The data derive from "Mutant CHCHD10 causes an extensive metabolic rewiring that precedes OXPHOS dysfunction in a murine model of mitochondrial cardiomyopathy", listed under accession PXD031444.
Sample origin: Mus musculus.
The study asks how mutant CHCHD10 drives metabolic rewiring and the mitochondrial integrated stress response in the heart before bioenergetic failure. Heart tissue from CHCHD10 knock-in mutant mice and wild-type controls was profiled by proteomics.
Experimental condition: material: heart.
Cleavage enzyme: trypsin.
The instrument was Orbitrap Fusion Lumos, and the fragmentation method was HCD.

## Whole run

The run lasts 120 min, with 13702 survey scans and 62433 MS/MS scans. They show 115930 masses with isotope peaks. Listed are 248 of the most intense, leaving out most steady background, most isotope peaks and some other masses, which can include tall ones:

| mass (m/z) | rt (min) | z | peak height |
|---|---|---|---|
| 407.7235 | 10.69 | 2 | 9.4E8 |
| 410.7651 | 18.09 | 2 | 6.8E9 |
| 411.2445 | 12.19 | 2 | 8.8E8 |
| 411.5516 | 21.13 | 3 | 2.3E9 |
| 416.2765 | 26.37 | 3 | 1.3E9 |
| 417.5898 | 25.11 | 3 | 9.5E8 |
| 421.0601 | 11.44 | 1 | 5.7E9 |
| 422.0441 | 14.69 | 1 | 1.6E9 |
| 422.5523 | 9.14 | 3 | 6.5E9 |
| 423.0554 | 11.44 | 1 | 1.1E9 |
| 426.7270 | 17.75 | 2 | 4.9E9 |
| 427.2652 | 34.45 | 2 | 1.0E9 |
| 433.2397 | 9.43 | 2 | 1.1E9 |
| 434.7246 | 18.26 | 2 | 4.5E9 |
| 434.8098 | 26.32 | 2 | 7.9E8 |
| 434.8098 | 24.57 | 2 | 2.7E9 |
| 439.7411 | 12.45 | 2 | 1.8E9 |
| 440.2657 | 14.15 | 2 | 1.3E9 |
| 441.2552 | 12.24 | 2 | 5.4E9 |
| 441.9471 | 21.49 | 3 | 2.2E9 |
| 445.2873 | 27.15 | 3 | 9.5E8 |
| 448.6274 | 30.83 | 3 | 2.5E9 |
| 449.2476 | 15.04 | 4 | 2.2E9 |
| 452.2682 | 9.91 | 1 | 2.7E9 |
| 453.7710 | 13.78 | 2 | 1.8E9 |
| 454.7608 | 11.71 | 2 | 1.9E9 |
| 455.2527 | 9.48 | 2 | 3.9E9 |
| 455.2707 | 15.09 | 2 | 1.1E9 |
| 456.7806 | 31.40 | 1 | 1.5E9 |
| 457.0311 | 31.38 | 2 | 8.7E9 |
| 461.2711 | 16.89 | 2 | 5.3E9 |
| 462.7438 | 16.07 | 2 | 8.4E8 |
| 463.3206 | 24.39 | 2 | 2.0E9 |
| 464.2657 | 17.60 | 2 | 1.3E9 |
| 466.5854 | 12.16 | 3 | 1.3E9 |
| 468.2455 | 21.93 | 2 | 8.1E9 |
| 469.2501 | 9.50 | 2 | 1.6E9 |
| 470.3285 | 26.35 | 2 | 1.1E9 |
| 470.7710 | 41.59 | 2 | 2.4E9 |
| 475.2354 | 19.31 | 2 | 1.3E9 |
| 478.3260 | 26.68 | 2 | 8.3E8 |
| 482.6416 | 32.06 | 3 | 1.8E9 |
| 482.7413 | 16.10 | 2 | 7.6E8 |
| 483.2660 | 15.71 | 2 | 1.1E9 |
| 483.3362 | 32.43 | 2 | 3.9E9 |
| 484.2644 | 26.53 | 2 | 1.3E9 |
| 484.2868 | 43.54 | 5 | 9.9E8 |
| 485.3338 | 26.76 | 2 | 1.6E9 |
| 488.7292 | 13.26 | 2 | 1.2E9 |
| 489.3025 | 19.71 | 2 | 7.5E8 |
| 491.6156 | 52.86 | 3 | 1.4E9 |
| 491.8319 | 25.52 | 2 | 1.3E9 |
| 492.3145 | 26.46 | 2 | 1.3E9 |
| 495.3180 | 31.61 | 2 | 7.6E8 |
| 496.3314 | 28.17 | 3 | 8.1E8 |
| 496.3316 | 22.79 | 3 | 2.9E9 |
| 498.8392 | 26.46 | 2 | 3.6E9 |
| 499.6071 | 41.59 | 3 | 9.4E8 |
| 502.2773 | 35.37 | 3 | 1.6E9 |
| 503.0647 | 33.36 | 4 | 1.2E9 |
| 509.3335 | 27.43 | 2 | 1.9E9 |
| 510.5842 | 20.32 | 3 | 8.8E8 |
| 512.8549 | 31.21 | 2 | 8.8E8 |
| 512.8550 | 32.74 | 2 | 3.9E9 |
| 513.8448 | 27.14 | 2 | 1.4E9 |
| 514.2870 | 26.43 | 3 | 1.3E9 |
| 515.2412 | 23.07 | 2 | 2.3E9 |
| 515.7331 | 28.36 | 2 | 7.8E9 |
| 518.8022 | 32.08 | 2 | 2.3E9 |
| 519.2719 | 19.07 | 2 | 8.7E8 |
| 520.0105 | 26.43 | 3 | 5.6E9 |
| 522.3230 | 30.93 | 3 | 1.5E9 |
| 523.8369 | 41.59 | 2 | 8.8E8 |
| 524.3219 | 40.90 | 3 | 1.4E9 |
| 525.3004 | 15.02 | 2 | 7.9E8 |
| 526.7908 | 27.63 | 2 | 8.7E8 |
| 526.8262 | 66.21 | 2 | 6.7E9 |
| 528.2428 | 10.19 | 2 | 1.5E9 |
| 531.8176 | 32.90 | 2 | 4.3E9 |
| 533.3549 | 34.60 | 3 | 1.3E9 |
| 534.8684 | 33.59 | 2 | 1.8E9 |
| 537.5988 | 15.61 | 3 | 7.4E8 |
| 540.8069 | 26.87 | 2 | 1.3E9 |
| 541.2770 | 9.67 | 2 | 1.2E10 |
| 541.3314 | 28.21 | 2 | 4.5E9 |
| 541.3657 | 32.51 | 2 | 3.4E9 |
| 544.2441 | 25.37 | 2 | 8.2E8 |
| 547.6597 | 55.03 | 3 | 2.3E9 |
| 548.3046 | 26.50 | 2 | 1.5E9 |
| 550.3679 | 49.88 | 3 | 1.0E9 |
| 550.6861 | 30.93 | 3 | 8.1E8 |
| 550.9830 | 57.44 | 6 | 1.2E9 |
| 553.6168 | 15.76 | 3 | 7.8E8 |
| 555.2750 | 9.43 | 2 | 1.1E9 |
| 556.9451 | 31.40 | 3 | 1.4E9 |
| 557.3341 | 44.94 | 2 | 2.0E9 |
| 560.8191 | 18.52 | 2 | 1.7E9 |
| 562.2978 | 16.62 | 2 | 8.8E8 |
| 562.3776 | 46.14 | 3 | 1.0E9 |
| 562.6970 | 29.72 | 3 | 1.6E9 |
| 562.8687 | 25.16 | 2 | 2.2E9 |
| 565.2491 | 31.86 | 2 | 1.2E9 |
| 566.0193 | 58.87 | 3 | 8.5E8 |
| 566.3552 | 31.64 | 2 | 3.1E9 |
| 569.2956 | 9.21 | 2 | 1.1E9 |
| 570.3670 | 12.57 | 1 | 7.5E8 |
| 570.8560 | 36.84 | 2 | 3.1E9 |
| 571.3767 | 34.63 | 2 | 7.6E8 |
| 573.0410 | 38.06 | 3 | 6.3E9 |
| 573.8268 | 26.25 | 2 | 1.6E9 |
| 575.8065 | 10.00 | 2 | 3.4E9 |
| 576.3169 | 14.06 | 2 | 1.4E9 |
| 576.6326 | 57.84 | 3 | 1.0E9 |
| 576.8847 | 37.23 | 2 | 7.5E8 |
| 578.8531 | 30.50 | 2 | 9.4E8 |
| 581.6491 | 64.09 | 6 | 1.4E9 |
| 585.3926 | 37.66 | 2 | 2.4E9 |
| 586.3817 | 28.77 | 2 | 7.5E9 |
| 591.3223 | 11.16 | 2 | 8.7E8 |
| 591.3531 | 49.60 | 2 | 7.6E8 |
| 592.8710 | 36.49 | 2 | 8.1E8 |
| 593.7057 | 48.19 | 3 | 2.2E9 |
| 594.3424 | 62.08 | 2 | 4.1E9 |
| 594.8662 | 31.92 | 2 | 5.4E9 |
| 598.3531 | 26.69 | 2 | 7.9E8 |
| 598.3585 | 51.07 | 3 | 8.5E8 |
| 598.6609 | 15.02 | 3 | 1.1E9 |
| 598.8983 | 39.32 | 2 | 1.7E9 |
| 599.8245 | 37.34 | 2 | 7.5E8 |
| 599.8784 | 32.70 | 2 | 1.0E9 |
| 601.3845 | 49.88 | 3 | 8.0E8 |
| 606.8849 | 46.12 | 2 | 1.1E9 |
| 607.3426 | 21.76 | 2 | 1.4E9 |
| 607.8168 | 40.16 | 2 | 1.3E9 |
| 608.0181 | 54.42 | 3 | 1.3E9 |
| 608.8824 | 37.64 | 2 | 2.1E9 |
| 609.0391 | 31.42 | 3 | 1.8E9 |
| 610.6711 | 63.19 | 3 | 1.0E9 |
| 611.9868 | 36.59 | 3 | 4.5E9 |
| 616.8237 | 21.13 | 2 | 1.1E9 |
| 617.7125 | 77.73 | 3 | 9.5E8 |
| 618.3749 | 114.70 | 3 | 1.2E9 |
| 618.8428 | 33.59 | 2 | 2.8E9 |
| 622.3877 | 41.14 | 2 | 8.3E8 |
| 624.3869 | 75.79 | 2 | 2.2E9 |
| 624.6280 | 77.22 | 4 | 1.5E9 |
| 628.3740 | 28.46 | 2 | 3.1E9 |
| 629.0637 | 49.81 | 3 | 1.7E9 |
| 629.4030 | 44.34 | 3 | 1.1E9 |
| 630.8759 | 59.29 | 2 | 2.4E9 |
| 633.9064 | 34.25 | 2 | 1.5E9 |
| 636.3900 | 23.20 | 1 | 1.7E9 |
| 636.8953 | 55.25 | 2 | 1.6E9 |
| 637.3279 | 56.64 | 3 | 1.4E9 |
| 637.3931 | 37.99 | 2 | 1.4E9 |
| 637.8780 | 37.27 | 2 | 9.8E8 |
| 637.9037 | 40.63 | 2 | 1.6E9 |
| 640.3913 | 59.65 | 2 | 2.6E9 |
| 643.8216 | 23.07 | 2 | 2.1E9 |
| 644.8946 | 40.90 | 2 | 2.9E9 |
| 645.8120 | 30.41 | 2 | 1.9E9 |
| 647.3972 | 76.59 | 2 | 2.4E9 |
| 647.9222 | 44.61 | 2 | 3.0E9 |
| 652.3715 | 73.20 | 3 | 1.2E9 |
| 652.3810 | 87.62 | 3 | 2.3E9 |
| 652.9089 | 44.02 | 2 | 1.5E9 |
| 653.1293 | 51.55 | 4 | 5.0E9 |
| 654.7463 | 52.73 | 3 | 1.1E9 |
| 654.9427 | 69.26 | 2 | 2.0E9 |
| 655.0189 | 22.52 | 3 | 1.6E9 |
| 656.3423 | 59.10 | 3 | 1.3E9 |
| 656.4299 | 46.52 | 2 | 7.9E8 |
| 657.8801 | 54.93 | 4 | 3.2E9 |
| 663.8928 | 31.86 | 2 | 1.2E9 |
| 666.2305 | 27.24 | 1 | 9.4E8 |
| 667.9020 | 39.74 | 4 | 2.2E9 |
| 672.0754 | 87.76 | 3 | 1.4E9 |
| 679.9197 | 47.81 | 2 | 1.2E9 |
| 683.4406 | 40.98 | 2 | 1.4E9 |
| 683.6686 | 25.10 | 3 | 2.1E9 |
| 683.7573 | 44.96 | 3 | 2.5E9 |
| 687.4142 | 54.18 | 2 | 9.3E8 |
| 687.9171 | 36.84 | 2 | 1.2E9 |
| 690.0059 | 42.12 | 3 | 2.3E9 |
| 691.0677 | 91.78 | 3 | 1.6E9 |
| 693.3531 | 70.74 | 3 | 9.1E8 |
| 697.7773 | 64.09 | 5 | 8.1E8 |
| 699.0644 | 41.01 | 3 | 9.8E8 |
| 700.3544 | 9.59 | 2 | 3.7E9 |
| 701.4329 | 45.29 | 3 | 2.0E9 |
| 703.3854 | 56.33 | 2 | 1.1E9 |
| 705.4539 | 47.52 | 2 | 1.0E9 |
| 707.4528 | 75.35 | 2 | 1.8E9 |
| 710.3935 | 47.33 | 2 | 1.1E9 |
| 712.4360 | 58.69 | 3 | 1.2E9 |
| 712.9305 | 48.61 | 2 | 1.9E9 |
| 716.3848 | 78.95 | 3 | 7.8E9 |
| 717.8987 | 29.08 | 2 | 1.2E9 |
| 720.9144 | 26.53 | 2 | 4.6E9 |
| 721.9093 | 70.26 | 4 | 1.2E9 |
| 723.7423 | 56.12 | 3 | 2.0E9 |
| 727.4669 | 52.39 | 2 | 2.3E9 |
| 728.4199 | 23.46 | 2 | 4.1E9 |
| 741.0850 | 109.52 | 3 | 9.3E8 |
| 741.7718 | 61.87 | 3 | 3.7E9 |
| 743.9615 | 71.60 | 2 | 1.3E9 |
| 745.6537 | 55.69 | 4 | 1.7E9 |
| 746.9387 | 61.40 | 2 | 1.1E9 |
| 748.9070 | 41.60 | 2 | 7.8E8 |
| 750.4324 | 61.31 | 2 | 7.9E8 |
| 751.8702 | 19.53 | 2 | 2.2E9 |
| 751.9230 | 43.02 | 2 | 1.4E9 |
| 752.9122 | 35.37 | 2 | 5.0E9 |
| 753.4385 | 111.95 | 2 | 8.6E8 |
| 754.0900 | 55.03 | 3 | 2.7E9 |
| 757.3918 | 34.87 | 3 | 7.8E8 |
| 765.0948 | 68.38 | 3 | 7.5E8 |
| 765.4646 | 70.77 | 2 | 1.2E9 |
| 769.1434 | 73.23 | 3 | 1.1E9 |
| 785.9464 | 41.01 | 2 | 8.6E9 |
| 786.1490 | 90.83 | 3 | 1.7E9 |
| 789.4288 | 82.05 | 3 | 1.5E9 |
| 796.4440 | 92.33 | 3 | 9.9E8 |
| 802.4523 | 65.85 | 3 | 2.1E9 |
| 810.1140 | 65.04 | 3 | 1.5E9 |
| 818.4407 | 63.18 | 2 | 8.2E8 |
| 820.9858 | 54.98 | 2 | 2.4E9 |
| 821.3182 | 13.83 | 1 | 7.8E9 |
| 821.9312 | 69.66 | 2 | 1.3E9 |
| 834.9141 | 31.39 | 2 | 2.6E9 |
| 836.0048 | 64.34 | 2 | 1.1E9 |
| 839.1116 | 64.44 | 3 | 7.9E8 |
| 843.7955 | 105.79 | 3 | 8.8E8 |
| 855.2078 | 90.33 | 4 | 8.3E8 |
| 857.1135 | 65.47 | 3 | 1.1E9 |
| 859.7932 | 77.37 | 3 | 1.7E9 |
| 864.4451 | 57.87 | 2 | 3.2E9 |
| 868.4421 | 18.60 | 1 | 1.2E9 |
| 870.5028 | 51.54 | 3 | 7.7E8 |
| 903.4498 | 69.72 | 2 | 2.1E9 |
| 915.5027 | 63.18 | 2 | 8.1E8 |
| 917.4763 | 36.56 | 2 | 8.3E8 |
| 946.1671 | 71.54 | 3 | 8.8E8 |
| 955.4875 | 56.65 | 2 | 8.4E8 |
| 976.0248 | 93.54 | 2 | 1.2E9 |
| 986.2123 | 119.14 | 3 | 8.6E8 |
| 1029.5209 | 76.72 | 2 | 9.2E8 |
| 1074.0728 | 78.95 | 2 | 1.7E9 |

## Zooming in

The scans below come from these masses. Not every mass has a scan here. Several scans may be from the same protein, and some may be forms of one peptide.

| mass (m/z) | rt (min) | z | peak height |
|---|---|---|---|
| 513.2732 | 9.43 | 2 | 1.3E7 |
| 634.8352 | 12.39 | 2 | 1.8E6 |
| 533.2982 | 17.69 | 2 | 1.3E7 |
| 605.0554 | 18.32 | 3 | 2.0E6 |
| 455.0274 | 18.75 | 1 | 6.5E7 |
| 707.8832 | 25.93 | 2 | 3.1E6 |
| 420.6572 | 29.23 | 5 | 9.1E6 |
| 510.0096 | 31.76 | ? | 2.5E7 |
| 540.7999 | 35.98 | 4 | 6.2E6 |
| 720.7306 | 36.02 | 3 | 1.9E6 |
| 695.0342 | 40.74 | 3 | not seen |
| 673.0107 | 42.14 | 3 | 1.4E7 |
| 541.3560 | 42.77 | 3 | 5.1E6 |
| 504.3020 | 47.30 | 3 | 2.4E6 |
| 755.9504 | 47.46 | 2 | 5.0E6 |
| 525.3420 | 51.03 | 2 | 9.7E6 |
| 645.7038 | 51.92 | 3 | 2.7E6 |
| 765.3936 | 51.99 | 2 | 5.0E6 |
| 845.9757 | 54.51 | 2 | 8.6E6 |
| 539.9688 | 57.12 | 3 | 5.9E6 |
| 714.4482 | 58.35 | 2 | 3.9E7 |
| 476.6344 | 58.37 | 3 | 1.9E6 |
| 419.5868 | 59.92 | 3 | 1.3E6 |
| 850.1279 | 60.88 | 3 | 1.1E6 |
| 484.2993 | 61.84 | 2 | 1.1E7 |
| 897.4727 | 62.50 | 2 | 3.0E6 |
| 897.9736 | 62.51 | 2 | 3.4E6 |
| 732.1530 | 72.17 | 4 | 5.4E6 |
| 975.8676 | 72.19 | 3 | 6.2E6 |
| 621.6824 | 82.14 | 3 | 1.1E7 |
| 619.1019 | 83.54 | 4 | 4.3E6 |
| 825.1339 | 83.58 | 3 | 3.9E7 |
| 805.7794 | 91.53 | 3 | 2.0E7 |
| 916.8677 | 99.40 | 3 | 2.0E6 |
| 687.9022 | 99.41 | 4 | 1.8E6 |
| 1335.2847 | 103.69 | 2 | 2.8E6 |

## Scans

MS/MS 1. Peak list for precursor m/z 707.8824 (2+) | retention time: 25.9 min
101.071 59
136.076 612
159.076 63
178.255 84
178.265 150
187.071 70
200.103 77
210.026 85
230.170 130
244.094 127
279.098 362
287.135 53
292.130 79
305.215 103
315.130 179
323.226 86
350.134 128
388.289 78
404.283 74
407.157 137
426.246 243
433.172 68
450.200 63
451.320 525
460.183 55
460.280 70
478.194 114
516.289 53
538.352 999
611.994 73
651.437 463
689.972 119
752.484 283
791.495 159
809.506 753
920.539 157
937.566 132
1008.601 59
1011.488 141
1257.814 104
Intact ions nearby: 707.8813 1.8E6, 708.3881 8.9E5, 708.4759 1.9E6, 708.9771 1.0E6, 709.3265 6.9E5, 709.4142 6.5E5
Fragment matches: y2 (538.352) | y5 (809.506) | Imm-Y (136.076) | y1 (451.320) | y3 (651.437) | int(YD) (279.098) | y4 (752.484) | int(DAQ) (315.130) | y5-H2O (791.495) | y6-NH3 (920.539) | b4 (407.157) | y6 (937.566) | int(AYD) (350.134) | b5 (478.194) | whole tag (305.215) | b3 (292.130) | int(AQ) (200.103) | int(DA) (187.071) | y6-H2O++ (460.280) | a5 (450.200) | int(GT) (159.076) | y7 (1008.601) | a2 (101.071) | b5-H2O (460.183) | int(QGT) (287.135)
Top candidate: GAYDAQGTLSK(tmtpro) [0.99]

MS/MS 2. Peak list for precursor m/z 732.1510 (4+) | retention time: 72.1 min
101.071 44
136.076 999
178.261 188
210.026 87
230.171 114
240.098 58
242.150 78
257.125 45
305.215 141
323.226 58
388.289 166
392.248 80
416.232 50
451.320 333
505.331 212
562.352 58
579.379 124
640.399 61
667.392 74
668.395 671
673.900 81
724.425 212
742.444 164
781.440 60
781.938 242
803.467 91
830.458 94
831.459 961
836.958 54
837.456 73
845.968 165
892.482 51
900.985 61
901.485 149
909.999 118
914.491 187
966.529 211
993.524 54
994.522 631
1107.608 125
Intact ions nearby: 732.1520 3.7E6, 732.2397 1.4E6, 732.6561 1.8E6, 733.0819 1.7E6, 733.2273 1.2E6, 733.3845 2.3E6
Fragment matches: Imm-Y (136.076) | b4 (831.459) | b3 (668.395) | b5 (994.522) | y1 (451.320) | y8++ (781.938) | b2 (505.331) | y7++ (724.425) | a5 (966.529) | y5 (914.491) | y9++ (845.968) | y3 (742.444) | y10-NH3++ (901.485) | whole tag (305.215) | b6 (1107.608) | y2 (579.379) | y10++ (909.999) | a4 (803.467) | y6++ (673.900) | b1 (392.248) | int(IQ) (242.150) | y9-NH3++ (837.456) | a3 (640.399) | y10-H2O++ (900.985) | y2-NH3 (562.352) | y9-H2O++ (836.958) | int(QQ) (257.125) | Imm-Q (101.071)
Top candidate: (tmtpro)-SLYYYIQQDTK(tmtpro)GDYQK(tmtpro) [0.99]

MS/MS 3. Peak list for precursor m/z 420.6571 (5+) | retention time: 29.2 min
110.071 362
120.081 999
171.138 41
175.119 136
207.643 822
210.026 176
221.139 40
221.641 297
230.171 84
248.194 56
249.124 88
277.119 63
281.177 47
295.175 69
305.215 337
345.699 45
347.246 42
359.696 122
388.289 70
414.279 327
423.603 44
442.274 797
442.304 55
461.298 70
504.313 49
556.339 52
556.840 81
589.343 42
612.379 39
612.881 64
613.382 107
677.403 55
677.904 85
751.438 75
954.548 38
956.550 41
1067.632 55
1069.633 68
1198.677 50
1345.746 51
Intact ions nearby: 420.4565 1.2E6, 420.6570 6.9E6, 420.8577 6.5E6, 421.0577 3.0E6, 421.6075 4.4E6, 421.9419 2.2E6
Fragment matches: Imm-F (120.081) | b1 (442.274) | Imm-H (110.071) | whole tag (305.215) | a1 (414.279) | b1++ (221.641) | y1 (175.119) | b3++ (359.696) | int(FE-CO) (249.124) | y7+++ (461.298) | b2++ (295.175) | int(FE) (277.119) | y8+++ (504.313) | y6+++ (423.603) | y3+++ (347.246) | b2 (589.343)
Top candidate: (tmtpro)-HFELGGDK(tmtpro)K(tmtpro)R [0.99]

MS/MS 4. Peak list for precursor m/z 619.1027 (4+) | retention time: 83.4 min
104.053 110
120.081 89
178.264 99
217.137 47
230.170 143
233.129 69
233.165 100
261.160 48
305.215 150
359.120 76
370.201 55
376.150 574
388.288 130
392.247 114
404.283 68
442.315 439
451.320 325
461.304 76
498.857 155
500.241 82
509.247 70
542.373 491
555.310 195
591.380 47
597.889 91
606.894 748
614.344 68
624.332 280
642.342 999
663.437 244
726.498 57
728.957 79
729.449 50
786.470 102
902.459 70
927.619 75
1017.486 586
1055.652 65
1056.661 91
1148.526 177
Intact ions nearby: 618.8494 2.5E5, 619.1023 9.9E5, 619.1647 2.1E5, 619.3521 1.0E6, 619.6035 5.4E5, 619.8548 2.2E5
Fragment matches: b3 (642.342) | y5++ (606.894) | b6 (1017.486) | int(PYD) (376.150) | y4++ (542.373) | y2++ (442.315) | y1 (451.320) | b3-H2O (624.332) | y6++ (663.437) | b2 (555.310) | b7 (1148.526) | y3++ (498.857) | whole tag (305.215) | b1 (392.247) | Imm-M (104.053) | y8++ (786.470) | y5-H2O++ (597.889) | y7++ (728.957) | b5 (902.459) | a3 (614.344)
Top candidate: (tmtpro)-SYSPYDMLESIK(tmtpro)K(tmtpro) [0.99]

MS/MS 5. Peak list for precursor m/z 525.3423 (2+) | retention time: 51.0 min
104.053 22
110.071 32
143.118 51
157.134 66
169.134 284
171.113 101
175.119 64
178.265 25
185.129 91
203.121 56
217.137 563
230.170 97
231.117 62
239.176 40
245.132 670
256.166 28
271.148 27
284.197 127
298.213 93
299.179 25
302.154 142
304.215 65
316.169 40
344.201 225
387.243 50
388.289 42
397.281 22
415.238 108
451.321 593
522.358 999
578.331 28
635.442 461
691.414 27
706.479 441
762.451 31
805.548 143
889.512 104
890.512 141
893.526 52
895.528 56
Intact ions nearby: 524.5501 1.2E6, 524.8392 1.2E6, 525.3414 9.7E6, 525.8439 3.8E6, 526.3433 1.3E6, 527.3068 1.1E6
Fragment matches: y2 (522.358) | b2 (245.132) | y1 (451.321) | a2 (217.137) | y3 (635.442) | y4 (706.479) | b3 (344.201) | y5 (805.548) | int(MVA) (302.154) | int(VAL) (284.197) | b4 (415.238) | int(VA) (171.113) | int(AL) (185.129) | int(AL-CO) (157.134) | int(MV) (231.117) | int(MV-CO) (203.121) | int(VA-CO) (143.118) | a4 (387.243) | int(ALA) (256.166) | Imm-M (104.053)
Top candidate: LMVALAK(tmtpro) [0.98]

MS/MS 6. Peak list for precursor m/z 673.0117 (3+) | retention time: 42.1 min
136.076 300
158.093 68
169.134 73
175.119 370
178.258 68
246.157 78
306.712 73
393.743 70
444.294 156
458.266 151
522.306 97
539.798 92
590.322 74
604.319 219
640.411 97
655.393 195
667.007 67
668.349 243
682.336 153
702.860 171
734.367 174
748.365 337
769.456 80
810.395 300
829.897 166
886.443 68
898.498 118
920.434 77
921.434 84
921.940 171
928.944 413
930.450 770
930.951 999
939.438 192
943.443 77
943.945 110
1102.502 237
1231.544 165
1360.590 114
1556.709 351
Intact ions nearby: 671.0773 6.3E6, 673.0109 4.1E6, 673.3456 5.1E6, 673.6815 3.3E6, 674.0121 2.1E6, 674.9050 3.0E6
Fragment matches: y1 (175.119) | y12 (1556.709) | b9++ (748.365) | Imm-Y (136.076) | y6 (810.395) | b8++ (668.349) | y8 (1102.502) | b7++ (604.319) | y7 (939.438) | b10++ (829.897) | y9 (1231.544) | y5 (682.336) | b5++ (458.266) | b5-NH3 (898.498) | y10 (1360.590) | b3-NH3 (640.411) | y4 (522.306) | b6++ (539.798) | y7-H2O (921.434) | b4-NH3 (769.456) | y2 (246.157) | b4++ (393.743) | b11++ (886.443) | y1-NH3 (158.093) | parent-H2O+++ (667.007)
Top candidate: (tmtpro)-RPVEEYEQC(cam)YLAR [0.99]

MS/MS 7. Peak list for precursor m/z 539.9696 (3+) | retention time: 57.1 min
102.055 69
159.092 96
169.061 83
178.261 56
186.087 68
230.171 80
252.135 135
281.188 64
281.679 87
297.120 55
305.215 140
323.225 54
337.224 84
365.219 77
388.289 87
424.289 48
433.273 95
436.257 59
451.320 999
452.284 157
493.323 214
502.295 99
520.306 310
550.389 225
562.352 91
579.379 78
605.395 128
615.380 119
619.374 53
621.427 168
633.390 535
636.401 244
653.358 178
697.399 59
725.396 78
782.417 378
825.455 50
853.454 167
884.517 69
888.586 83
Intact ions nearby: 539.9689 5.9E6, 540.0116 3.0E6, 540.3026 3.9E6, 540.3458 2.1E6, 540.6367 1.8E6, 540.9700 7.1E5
Fragment matches: y1 (451.320) | b4 (782.417) | y3 (636.401) | b5 (853.454) | b1 (452.284) | whole tag (305.215) | Imm-W (159.092) | y2-NH3 (562.352) | y2-NH3++ (281.679) | y2 (579.379) | b3 (725.396) | Imm-E (102.055) | int(GQ) (186.087) | a3 (697.399) | y3-NH3 (619.374) | a5 (825.455) | a1 (424.289)
Top candidate: (tmtpro)-FSWGAEGQK(tmtpro) [0.99]

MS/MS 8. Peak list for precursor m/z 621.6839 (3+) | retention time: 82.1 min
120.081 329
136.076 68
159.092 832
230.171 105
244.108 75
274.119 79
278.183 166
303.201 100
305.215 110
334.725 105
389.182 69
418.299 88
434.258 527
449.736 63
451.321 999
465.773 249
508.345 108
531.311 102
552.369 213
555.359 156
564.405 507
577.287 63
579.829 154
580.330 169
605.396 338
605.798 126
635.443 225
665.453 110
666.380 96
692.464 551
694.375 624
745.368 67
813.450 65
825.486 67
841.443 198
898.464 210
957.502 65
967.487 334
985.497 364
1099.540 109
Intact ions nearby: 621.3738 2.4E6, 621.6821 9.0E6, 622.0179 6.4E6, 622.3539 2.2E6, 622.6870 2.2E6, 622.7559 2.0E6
Fragment matches: y1 (451.321) | Imm-W (159.092) | b3 (694.375) | y4 (692.464) | b1 (434.258) | y2 (564.405) | b6 (985.497) | b6-H2O (967.487) | Imm-F (120.081) | y3 (635.443) | b5 (898.464) | b4 (841.443) | whole tag (305.215) | b2 (531.311) | a3 (666.380) | int(SW) (274.119) | int(WG) (244.108) | Imm-Y (136.076) | a4 (813.450) | a6 (957.502)
Top candidate: (tmtpro)-EPYFGSWGALK(tmtpro) [0.99]

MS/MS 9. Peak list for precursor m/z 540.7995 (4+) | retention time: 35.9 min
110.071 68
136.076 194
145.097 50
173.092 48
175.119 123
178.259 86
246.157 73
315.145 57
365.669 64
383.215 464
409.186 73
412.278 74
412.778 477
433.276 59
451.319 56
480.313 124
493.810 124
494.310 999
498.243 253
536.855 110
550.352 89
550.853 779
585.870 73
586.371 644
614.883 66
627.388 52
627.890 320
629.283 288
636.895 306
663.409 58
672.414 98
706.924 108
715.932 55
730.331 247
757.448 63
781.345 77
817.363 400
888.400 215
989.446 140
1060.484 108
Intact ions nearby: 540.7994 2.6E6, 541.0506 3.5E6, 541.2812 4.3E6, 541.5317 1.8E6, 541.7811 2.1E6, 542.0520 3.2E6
Fragment matches: b3++ (494.310) | b4++ (550.853) | b5++ (586.371) | b2++ (412.778) | y3 (383.215) | y7 (817.363) | b6-H2O++ (627.890) | b6++ (636.895) | y5 (629.283) | y4 (498.243) | y6 (730.331) | y8 (888.400) | Imm-Y (136.076) | y9 (989.446) | y1 (175.119) | y10 (1060.484) | b8-H2O++ (706.924) | b7++ (672.414) | y2 (246.157) | y7++ (409.186) | Imm-H (110.071) | y6++ (365.669) | b9-H2O++ (757.448) | b7-H2O++ (663.409) | y5++ (315.145) | b8++ (715.932) | int(AT-CO) (145.097) | int(AT) (173.092)
Top candidate: (tmtpro)-SK(tmtpro)YLATASTMDHAR [0.99]

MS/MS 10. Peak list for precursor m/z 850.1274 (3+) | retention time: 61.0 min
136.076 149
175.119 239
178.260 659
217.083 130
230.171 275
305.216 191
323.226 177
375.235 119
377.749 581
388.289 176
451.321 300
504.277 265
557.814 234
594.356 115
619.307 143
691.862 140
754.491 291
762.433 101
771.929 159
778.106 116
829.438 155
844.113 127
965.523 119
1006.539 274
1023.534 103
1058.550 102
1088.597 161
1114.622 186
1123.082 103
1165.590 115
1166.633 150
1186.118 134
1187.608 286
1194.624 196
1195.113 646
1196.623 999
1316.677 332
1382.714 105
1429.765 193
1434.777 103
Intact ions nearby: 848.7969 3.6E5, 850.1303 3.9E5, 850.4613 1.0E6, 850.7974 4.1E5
Fragment matches: y3++ (377.749) | y9 (1316.677) | y1 (451.321) | y3 (754.491) | b6 (1006.539) | y7++ (557.814) | y10 (1429.765) | whole tag (305.216) | y7 (1114.622) | y11++ (771.929) | y12++ (829.438) | b2 (217.083) | y15+++ (778.106) | b10 (1434.777)
Top candidate: TDLEK(tmtpro)DIISDTSGDFRK(tmtpro) [0.99]

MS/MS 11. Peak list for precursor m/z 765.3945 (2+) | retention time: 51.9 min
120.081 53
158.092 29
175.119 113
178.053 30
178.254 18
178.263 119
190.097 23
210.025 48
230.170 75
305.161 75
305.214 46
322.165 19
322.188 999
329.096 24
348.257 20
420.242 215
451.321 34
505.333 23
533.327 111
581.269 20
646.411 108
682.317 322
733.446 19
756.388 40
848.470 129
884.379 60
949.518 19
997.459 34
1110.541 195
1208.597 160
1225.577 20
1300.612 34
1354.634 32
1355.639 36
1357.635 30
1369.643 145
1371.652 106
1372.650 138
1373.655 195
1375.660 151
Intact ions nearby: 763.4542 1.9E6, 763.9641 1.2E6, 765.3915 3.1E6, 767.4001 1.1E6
Fragment matches: y2 (322.188) | y6 (682.317) | b1 (420.242) | y10 (1110.541) | b9 (1208.597) | b5 (848.470) | y1 (175.119) | b2 (533.327) | b3 (646.411) | y2-NH3 (305.161) | y8 (884.379) | Imm-F (120.081) | whole tag (305.214) | parent-H2O++ (756.388) | y9 (997.459) | y1-NH3 (158.092) | a2 (505.333) | y5 (581.269) | b4 (733.446) | b6 (949.518)
Top candidate: (tmtpro)-DIISDTSGDFR [0.99]

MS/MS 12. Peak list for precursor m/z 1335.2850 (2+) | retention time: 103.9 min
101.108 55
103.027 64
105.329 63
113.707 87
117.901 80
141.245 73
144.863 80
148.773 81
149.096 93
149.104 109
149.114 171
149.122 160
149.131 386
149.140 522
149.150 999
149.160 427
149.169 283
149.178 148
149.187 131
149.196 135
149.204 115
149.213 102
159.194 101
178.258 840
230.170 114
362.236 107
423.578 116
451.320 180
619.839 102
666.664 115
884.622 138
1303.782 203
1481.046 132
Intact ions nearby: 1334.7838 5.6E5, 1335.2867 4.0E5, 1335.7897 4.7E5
Fragment matches: -
Top candidate: unassigned

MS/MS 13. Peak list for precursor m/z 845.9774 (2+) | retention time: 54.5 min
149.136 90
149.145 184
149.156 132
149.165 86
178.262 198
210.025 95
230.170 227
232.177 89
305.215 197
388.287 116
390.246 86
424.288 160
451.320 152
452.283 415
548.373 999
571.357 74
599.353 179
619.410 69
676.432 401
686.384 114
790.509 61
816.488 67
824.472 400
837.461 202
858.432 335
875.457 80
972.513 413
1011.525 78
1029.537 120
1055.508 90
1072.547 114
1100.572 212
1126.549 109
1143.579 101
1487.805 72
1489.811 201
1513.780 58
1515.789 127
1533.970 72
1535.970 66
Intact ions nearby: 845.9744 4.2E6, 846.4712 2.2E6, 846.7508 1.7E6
Fragment matches: y2 (548.373) | b1 (452.283) | y4 (676.432) | b5 (858.432) | parent-NH3++ (837.461) | whole tag (305.215) | b2 (599.353) | a1 (424.288) | y1 (451.320) | b7 (1072.547) | b3 (686.384) | b8-NH3 (1126.549) | b8 (1143.579) | b7-NH3 (1055.508) | a2 (571.357) | y3 (619.410) | y5-NH3 (816.488)
Top candidate: (tmtpro)-FFSGDR(cit)GAPK(tmtpro) [0.90]

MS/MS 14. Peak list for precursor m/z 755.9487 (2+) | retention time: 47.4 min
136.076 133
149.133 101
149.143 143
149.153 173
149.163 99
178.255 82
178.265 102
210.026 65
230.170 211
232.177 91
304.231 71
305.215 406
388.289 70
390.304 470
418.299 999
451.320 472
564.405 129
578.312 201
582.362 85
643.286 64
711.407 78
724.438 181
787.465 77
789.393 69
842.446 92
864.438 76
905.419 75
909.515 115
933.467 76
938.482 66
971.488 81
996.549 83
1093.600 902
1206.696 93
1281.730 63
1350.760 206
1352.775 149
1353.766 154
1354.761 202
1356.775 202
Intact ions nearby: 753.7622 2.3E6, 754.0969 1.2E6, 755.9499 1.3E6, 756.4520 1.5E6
Fragment matches: b1 (418.299) | y7 (1093.600) | y1 (451.320) | a1 (390.304) | whole tag (305.215) | y3 (724.438) | y2 (564.405) | y5 (909.515) | y6 (996.549) | b5 (787.465) | int(PSGQC(cam)L) (643.286)
Top candidate: (tmtpro)-LPSGQC(cam)LK(tmtpro) [0.99]

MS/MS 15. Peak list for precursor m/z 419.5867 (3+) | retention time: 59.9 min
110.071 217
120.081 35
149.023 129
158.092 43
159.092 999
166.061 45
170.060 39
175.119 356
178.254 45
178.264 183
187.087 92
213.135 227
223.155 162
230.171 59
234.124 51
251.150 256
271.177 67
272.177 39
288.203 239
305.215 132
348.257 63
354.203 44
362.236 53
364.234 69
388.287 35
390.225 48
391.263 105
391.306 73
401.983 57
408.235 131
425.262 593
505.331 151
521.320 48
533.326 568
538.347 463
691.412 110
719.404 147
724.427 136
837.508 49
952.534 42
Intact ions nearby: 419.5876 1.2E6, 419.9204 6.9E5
Fragment matches: Imm-W (159.092) | y3 (425.262) | b2 (533.326) | y4 (538.347) | y1 (175.119) | int(LH) (251.150) | y2 (288.203) | y3++ (213.135) | Imm-H (110.071) | int(LH-CO) (223.155) | a2 (505.331) | b3 (719.404) | y5 (724.427) | whole tag (305.215) | y3-NH3 (408.235) | a3 (691.412) | int(LHI) (364.234) | y2-NH3 (271.177) | y6 (837.508) | y4-NH3 (521.320) | y5-NH3++ (354.203) | y1-NH3 (158.092)
Top candidate: (tmtpro)-DLWLHIR [0.99]

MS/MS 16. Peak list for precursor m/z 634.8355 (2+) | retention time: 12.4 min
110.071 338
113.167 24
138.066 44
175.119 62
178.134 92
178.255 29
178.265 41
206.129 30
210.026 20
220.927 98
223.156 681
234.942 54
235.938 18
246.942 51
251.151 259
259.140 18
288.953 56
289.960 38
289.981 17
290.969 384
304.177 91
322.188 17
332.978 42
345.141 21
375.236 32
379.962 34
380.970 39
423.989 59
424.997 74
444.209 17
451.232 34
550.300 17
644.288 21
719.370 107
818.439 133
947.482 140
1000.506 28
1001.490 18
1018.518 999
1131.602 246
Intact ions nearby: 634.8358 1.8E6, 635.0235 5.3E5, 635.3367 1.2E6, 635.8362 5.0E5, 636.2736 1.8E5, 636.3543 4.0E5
Fragment matches: y6 (719.370) | y1 (175.119) | y3 (375.236) | b2 (550.300)
Top candidate: (tmtpro)-MNSEQSIR [0.30]; else something unlisted [0.70]

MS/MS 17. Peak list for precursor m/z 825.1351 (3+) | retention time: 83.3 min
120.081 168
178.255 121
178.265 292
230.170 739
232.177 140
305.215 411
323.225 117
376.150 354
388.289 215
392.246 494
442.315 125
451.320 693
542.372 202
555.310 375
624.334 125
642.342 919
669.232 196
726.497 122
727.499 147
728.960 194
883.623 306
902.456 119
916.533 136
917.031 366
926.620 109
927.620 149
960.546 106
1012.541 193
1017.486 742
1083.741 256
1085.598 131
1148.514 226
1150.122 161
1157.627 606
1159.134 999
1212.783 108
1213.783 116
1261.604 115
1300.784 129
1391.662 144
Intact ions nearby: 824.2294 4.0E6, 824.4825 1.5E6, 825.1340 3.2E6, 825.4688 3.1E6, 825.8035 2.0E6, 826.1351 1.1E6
The same neutral mass as scan 4, at another charge and at about the same time. Shared peaks include that scan's b2, b3, b5, b6, y1, y2++, y4++ and y7++.
Fragment matches: b3 (642.342) | b6 (1017.486) | y1 (451.320) | b1 (392.246) | whole tag (305.215) | b2 (555.310) | int(PYD) (376.150) | y2 (883.623) | y4 (1083.741) | y4++ (542.372) | y7++ (728.960) | y10++ (916.533) | b3-H2O (624.334) | y2++ (442.315) | b5 (902.456) | y5 isotope (1213.783) | b8 (1261.604) | y5 (1212.783)
Top candidate: (tmtpro)-SYSPYDMLESIK(tmtpro)K(tmtpro) [0.99]

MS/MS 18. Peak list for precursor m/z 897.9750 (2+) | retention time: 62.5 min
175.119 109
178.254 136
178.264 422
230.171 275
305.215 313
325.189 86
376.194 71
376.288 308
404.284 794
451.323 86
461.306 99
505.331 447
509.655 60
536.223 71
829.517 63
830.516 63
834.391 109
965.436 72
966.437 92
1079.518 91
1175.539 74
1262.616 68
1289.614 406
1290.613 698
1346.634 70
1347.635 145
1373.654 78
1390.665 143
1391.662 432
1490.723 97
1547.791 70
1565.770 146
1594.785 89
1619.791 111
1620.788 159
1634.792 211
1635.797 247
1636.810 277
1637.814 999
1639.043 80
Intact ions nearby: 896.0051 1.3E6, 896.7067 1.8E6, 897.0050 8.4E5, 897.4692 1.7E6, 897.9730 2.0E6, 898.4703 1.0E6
Fragment matches: b1 (404.284) | y12 isotope (1290.613) | b2 (505.331) | y13 isotope (1391.662) | y12 (1289.614) | whole tag (305.215) | a1 (376.288) | y13 (1390.665) | y1 (175.119) | y8 (834.391) | y9 isotope (966.437) | int(PNL) (325.189) | y11-NH3 (1175.539) | y9 (965.436) | y4 (376.194) | y5 (536.223) | b5 isotope (830.516) | b5 (829.517)
Top candidate: (tmtpro)-VTPNLMGQLC(cam)GSGR as its M+1 isotope [0.99]

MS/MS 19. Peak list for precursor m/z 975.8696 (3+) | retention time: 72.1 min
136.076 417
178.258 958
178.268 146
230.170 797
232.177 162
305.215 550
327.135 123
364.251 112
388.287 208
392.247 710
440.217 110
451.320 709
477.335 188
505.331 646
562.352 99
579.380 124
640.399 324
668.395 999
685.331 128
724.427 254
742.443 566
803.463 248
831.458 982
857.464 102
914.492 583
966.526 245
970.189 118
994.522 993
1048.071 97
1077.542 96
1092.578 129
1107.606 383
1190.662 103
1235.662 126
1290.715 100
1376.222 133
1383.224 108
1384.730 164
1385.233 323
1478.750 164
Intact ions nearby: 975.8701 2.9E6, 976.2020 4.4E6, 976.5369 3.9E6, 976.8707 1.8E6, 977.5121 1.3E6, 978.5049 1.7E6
The same neutral mass as scan 2, at another charge and at about the same time. Recurring here: that scan's b4, b5, b6, y1, y2, y3, y5 and y7++.
Fragment matches: b3 (668.395) | b5 (994.522) | b4 (831.458) | b1 (392.247) | y1 (451.320) | b2 (505.331) | y5 (914.492) | y3 (742.443) | whole tag (305.215) | Imm-Y (136.076) | b6 (1107.606) | a3 (640.399) | y7++ (724.427) | a4 (803.463) | a5 (966.526) | a2 (477.335) | b9 (1478.750) | b13++ (1092.578) | b7 (1235.662) | y2 (579.380) | int(YY) (327.135) | parent-NH3+++ (970.189) | a1 (364.251) | int(LYY) (440.217) | y4 (857.464) | y2-NH3 (562.352) | y12++ (1048.071)
Top candidate: (tmtpro)-SLYYYIQQDTK(tmtpro)GDYQK(tmtpro) [0.99]

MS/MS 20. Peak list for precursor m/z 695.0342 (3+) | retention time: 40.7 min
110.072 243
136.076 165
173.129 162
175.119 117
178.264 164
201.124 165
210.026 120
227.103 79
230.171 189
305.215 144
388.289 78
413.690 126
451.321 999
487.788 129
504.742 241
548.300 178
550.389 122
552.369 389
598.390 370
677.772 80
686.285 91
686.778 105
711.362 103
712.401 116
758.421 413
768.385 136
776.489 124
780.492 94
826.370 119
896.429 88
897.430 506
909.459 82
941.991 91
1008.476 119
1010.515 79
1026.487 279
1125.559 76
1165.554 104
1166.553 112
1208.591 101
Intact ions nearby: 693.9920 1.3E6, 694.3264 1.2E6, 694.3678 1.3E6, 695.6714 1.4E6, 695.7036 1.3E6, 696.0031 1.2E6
Fragment matches: y1 (451.321) | y3 (758.421) | y2 (598.390) | b9 (1026.487) | b9-H2O++ (504.742) | b2 (201.124) | a2 (173.129) | whole tag (305.215) | b9-H2O (1008.476) | b11-H2O (1208.591) | y13++ (941.991) | b10 (1125.559)
Top candidate: VTPQREEGEVTVC(cam)FK(tmtpro) [0.99]

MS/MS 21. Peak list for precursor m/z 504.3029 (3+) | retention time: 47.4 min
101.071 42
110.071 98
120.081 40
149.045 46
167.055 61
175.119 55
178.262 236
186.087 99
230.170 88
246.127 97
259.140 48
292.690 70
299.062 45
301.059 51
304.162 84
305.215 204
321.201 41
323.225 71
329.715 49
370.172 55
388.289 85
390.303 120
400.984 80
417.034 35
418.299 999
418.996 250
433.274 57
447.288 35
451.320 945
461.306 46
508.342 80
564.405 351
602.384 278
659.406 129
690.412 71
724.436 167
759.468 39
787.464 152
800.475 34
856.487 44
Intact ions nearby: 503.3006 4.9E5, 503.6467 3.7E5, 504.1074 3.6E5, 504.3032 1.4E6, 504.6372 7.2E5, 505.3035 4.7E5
The same neutral mass as scan 14, in a different charge state and at about the same time. The peaks in common include scan 14's b1, b5, y1, y2 and y3.
Fragment matches: b1 (418.299) | y1 (451.320) | y2 (564.405) | b3 (602.384) | whole tag (305.215) | y3 (724.436) | b5 (787.464) | b4 (659.406) | a1 (390.303) | int(GQ) (186.087) | int(PSGQ) (370.172) | Imm-Q (101.071) | a5 (759.468)
Top candidate: (tmtpro)-LPSGQC(cam)LK(tmtpro) [0.99]

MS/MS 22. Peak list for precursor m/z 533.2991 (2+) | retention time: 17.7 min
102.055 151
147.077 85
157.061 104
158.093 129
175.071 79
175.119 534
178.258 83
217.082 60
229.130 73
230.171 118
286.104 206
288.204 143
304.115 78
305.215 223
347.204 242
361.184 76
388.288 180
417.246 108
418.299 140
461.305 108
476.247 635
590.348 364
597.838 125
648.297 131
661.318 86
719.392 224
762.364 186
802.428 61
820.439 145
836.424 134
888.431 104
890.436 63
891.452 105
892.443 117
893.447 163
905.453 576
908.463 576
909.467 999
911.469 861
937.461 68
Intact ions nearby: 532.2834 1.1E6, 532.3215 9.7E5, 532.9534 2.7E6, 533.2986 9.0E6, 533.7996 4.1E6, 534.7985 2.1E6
Fragment matches: y4 (476.247) | y1 (175.119) | b3 (590.348) | y3 (347.204) | b4 (719.392) | whole tag (305.215) | Imm-E (102.055) | b5 (820.439) | b1 (418.299) | y6 (648.297) | y1-NH3 (158.093) | y2-NH3 (229.130) | b5-H2O (802.428)
Top candidate: (tmtpro)-IGDETAR [0.99]

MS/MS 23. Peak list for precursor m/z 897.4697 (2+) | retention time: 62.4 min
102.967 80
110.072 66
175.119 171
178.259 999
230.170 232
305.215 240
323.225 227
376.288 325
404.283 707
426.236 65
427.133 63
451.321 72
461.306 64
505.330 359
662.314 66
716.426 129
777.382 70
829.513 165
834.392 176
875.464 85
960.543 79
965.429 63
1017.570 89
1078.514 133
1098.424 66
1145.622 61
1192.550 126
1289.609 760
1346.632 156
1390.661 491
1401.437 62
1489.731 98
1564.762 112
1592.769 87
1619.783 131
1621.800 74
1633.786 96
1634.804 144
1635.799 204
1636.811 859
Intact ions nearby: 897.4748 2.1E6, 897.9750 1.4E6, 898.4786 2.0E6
Fragment matches: y12 (1289.609) | b1 (404.283) | y13 (1390.661) | b2 (505.330) | a1 (376.288) | whole tag (305.215) | y8 (834.392) | y1 (175.119) | b5 (829.513) | y10 (1078.514) | b4 (716.426) | y11 (1192.550) | b7 (1017.570) | b6 (960.543) | int(TPNL) (426.236) | y9 (965.429) | b8 (1145.622)
Top candidate: (tmtpro)-VTPNLMGQLC(cam)GSGR [0.99]

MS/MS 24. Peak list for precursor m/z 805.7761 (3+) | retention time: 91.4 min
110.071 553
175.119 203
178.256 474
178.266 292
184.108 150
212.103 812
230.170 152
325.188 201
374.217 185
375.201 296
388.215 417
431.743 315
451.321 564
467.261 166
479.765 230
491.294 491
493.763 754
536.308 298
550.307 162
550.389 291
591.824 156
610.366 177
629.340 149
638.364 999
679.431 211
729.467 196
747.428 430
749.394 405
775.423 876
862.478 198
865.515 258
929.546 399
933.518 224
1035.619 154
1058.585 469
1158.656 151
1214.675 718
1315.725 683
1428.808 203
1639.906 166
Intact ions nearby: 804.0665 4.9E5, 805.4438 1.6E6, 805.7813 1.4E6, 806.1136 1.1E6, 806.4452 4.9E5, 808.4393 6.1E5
Fragment matches: y1 (451.321) | b5 (749.394) | y2 (550.389) | y4 (865.515) | b7 (933.518) | y3 (679.431) | b6 (862.478) | y6 (1035.619)
Top candidate: (tmtpro)-GGC(cam)VALATGSAMGLWEVK(tmtpro) [0.90]
Likely also present: (tmtpro)-WFHPNITGVEAENLLLTR (3+), giving y1 (175.119) | b2 (638.364) | y6 (729.467) | b3 (775.423) | y8 (929.546) | y9 (1058.585) | y11 (1214.675) | y12 (1315.725) | y13 (1428.808) | y15 (1639.906)

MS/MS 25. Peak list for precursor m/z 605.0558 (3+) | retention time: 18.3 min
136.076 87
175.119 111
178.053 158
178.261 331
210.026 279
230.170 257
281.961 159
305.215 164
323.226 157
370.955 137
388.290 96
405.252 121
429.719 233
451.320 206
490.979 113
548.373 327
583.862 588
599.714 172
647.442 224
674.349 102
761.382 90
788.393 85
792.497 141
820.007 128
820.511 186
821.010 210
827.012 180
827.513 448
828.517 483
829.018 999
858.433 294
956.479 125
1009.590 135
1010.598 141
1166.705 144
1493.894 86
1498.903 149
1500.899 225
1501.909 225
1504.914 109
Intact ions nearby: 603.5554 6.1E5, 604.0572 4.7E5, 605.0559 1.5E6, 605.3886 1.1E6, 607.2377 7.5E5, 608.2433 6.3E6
Fragment matches: b5++ (583.862) | y2 (548.373) | y3 (647.442) | y1 (451.320) | whole tag (305.215) | b5 (1166.705)
Top candidate: (tmtpro)-RK(tmtpro)GTDVPK(tmtpro) [0.90]

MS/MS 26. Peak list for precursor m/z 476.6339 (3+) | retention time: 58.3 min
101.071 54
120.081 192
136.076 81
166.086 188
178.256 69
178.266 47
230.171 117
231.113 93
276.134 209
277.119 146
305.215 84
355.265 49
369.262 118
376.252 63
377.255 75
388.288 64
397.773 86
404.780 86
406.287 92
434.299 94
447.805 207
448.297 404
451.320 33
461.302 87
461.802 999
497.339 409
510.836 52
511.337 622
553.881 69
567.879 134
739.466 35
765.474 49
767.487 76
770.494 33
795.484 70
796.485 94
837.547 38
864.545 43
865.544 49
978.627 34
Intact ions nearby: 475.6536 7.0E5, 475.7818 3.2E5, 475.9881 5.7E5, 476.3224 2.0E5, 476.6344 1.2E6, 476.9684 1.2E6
Fragment matches: b3++ (461.802) | b4++ (511.337) | y2-H2O (276.134) | Imm-F (120.081) | y1 (166.086) | y2-NH3 (277.119) | b5++ (567.879) | b1++ (369.262) | b2++ (397.773) | whole tag (305.215) | Imm-Q (101.071)
Top candidate: (tmtpro)-K(tmtpro)GQVIQF [0.99]

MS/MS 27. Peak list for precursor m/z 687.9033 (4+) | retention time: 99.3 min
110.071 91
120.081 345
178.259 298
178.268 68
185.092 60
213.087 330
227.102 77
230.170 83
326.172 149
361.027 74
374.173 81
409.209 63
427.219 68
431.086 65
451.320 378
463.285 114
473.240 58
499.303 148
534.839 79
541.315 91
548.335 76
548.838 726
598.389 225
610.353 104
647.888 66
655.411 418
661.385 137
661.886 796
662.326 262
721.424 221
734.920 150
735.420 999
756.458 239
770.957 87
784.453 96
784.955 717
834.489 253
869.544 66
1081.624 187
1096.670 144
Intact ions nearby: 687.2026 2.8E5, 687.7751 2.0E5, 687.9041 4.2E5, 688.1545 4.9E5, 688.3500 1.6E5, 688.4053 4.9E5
Fragment matches: b7++ (735.420) | b6++ (661.886) | b4++ (548.838) | b8++ (784.955) | y3 (655.411) | y1 (451.320) | Imm-F (120.081) | int(PD) (213.087) | b9++ (834.489) | y4 (756.458) | y2 (598.389) | y7 (1081.624) | int(VPE) (326.172) | b3++ (499.303) | b4 (1096.670) | y7++ (541.315) | int(PEF) (374.173) | int(PE) (227.102) | int(PDLT) (427.219) | y5 (869.544) | int(PD-CO) (185.092) | int(VPEF) (473.240)
Top candidate: (tmtpro)-K(tmtpro)EMVPEFVVPDLTGFK(tmtpro) [0.99]

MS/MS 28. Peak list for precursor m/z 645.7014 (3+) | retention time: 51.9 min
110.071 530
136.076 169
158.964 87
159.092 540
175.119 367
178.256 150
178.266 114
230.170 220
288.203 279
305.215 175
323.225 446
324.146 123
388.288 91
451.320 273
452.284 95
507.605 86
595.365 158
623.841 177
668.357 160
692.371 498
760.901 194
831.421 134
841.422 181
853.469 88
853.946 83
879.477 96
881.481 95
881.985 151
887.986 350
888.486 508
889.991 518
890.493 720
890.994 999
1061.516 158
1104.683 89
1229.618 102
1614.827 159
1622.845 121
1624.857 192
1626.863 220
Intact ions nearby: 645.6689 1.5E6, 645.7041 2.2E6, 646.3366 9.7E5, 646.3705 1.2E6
Fragment matches: y1 (175.119) | whole tag (305.215) | Imm-Y (136.076) | b3 (668.357) | b4 (831.421) | b1 (452.284) | y7 (1104.683)
Top candidate: (tmtpro)-FSEYVNNGLK(tmtpro)R [0.90]

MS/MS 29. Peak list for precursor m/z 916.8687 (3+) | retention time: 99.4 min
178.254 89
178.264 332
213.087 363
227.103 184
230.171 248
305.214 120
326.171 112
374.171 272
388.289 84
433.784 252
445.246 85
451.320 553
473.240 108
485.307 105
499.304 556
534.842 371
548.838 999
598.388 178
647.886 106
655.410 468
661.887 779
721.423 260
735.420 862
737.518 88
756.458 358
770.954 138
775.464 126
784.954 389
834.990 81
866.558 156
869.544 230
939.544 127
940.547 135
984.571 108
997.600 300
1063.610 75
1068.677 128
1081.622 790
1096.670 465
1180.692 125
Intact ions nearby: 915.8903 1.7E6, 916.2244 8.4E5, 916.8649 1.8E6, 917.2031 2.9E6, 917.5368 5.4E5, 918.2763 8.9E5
Same neutral mass as scan 27, at another charge and at about the same time. The peaks in common include scan 27's b7++, b8++, y1, y2, y3, y4, y5 and y7.
Fragment matches: b4++ (548.838) | b7++ (735.420) | y7 (1081.622) | b6++ (661.887) | b3++ (499.304) | y1 (451.320) | y3 (655.410) | b4 (1096.670) | b8++ (784.954) | int(PD) (213.087) | y4 (756.458) | b3 (997.600) | int(PEF) (374.171) | b2++ (433.784) | y5 (869.544) | int(PE) (227.103) | y2 (598.388) | b2 (866.558) | a4 (1068.677) | y8 (1180.692) | whole tag (305.214) | int(VPE) (326.171) | y6 (984.571) | int(VPEF) (473.240) | b1 (737.518) | y7-H2O (1063.610)
Top candidate: (tmtpro)-K(tmtpro)EMVPEFVVPDLTGFK(tmtpro) [0.99]

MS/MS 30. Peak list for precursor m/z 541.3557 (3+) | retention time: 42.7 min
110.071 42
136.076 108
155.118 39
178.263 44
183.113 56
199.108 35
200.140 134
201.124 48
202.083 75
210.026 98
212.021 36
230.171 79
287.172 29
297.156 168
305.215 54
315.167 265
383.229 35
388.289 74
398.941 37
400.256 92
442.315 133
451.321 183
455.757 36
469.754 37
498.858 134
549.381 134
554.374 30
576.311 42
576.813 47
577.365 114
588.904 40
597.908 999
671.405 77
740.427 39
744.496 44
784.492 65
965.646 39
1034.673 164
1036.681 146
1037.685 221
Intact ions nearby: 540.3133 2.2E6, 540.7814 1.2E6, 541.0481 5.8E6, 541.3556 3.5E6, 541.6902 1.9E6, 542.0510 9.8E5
Fragment matches: y5++ (597.908) | b3 (315.167) | y1 (451.321) | b3-H2O (297.156) | y3++ (498.858) | y4++ (549.381) | y2++ (442.315) | b8-H2O++ (577.365) | int(SN) (202.083) | b2-H2O (183.113) | whole tag (305.215) | b2 (201.124) | int(PTIK(tmtpro)) (744.496) | y5-H2O++ (588.904) | int(PT) (199.108) | a3 (287.172)
Top candidate: ISNIPTIK(tmtpro)K(tmtpro) [0.99]

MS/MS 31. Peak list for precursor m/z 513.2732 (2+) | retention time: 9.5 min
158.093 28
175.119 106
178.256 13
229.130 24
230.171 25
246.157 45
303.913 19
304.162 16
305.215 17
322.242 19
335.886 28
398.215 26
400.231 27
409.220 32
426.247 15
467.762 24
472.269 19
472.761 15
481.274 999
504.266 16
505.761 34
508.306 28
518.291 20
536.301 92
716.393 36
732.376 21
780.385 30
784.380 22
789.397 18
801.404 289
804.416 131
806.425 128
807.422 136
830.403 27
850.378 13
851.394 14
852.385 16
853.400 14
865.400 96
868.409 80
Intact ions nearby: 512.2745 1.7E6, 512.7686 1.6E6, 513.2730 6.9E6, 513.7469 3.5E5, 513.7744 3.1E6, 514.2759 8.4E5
Fragment matches: parent-CH4SO++ (481.274) | y1 (175.119) | b3 (536.301) | y2 (246.157) | b5-CH4SO (716.393) | b5 (780.385) | y1-NH3 (158.093) | a3 (508.306) | y2-NH3 (229.130) | b3-H2O (518.291) | whole tag (305.215) | parent-H2O++ (504.266) | y4-CH4SO (426.247)
Top candidate: (tmtpro)-SGSPM(ox)AR [0.90]

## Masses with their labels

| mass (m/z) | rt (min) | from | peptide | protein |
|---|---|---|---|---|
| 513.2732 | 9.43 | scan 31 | (tmtpro)-SGSPM(ox)AR | Mbp (or a close relative) |
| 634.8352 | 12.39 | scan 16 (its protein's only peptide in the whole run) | (tmtpro)-MNSEQSIR (only a guess) | Mipol1, if the peptide is right (rests on one peptide) |
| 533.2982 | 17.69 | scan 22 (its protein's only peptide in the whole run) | (tmtpro)-IGDETAR | Tmem11 (rests on one peptide) |
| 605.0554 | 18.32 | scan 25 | (tmtpro)-RK(tmtpro)GTDVPK(tmtpro) | Anxa2 |
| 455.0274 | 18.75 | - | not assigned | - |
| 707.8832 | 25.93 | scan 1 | GAYDAQGTLSK(tmtpro) | Mbp (or a close relative) |
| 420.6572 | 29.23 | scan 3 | (tmtpro)-HFELGGDK(tmtpro)K(tmtpro)R | Rpl36a |
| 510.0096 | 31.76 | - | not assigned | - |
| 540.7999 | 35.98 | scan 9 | (tmtpro)-SK(tmtpro)YLATASTMDHAR | Mbp (or a close relative) |
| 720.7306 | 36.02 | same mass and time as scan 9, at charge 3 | (tmtpro)-SK(tmtpro)YLATASTMDHAR | Mbp (or a close relative) |
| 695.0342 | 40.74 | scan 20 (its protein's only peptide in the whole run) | VTPQREEGEVTVC(cam)FK(tmtpro) | Dctn4 (rests on one peptide) |
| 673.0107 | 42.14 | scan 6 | (tmtpro)-RPVEEYEQC(cam)YLAR | Inhca |
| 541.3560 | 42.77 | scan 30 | ISNIPTIK(tmtpro)K(tmtpro) | Gsta4 |
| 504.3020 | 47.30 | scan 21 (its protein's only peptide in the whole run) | (tmtpro)-LPSGQC(cam)LK(tmtpro) | Lars2 (rests on one peptide) |
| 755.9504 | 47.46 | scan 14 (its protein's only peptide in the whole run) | (tmtpro)-LPSGQC(cam)LK(tmtpro) | Lars2 (rests on one peptide) |
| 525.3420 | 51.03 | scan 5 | LMVALAK(tmtpro) | Anxa2 |
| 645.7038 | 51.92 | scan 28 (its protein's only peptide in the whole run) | (tmtpro)-FSEYVNNGLK(tmtpro)R | Timm21 (rests on one peptide) |
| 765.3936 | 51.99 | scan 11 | (tmtpro)-DIISDTSGDFR | Anxa2 |
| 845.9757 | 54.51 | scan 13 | (tmtpro)-FFSGDR(cit)GAPK(tmtpro) | Mbp (or a close relative) |
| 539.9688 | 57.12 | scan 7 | (tmtpro)-FSWGAEGQK(tmtpro) | Mbp (or a close relative) |
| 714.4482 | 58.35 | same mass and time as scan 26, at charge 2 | (tmtpro)-K(tmtpro)GQVIQF | Rpl36a |
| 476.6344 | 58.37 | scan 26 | (tmtpro)-K(tmtpro)GQVIQF | Rpl36a |
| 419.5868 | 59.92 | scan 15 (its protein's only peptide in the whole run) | (tmtpro)-DLWLHIR | Enpep (rests on one peptide) |
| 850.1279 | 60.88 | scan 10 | TDLEK(tmtpro)DIISDTSGDFRK(tmtpro) | Anxa2 |
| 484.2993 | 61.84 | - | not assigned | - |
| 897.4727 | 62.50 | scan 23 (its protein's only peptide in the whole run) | (tmtpro)-VTPNLMGQLC(cam)GSGR | Ecm1 (rests on one peptide) |
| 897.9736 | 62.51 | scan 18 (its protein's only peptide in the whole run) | (tmtpro)-VTPNLMGQLC(cam)GSGR as its M+1 isotope | Ecm1 (rests on one peptide) |
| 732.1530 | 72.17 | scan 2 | (tmtpro)-SLYYYIQQDTK(tmtpro)GDYQK(tmtpro) | Anxa2 |
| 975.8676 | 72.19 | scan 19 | (tmtpro)-SLYYYIQQDTK(tmtpro)GDYQK(tmtpro) | Anxa2 |
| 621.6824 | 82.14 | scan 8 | (tmtpro)-EPYFGSWGALK(tmtpro) | Inhca |
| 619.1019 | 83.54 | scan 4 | (tmtpro)-SYSPYDMLESIK(tmtpro)K(tmtpro) | Anxa2 |
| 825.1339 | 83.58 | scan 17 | (tmtpro)-SYSPYDMLESIK(tmtpro)K(tmtpro) | Anxa2 |
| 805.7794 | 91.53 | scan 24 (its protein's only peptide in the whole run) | (tmtpro)-GGC(cam)VALATGSAMGLWEVK(tmtpro) | Mrc2 (rests on one peptide) |
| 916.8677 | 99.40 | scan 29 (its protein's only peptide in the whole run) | (tmtpro)-K(tmtpro)EMVPEFVVPDLTGFK(tmtpro) | Mrpl41 (rests on one peptide) |
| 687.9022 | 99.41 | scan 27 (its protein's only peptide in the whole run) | (tmtpro)-K(tmtpro)EMVPEFVVPDLTGFK(tmtpro) | Mrpl41 (rests on one peptide) |
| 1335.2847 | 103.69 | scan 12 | not assigned | - |

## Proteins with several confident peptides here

- Scans 1, 7, 9, 13 and 31: 5 peptides of Isoform 4 of Myelin basic protein (Mbp, P04370-4). These scans cover residues 11-24, 43-52, 138-146, 167-177 and 188-194 of its 195 residues. Each could also come from a close relative.
- Scans 2, 4, 5, 10, 11, 17, 19 and 25: 6 peptides of Annexin A2 (Anxa2, P07356). These scans cover residues 153-176, 205-212, 234-246 and 314-329 of its 339 residues.
- Scans 3 and 26: 2 peptides of Large ribosomal subunit protein eL42 (Rpl36a, P83882). These scans cover residues 90-106 of its 106 residues.
- Scans 6 and 8: 2 peptides of Inhibitor of carbonic anhydrase (Inhca, Q9DBD0). These scans cover residues 202-212 and 252-264 of its 700 residues.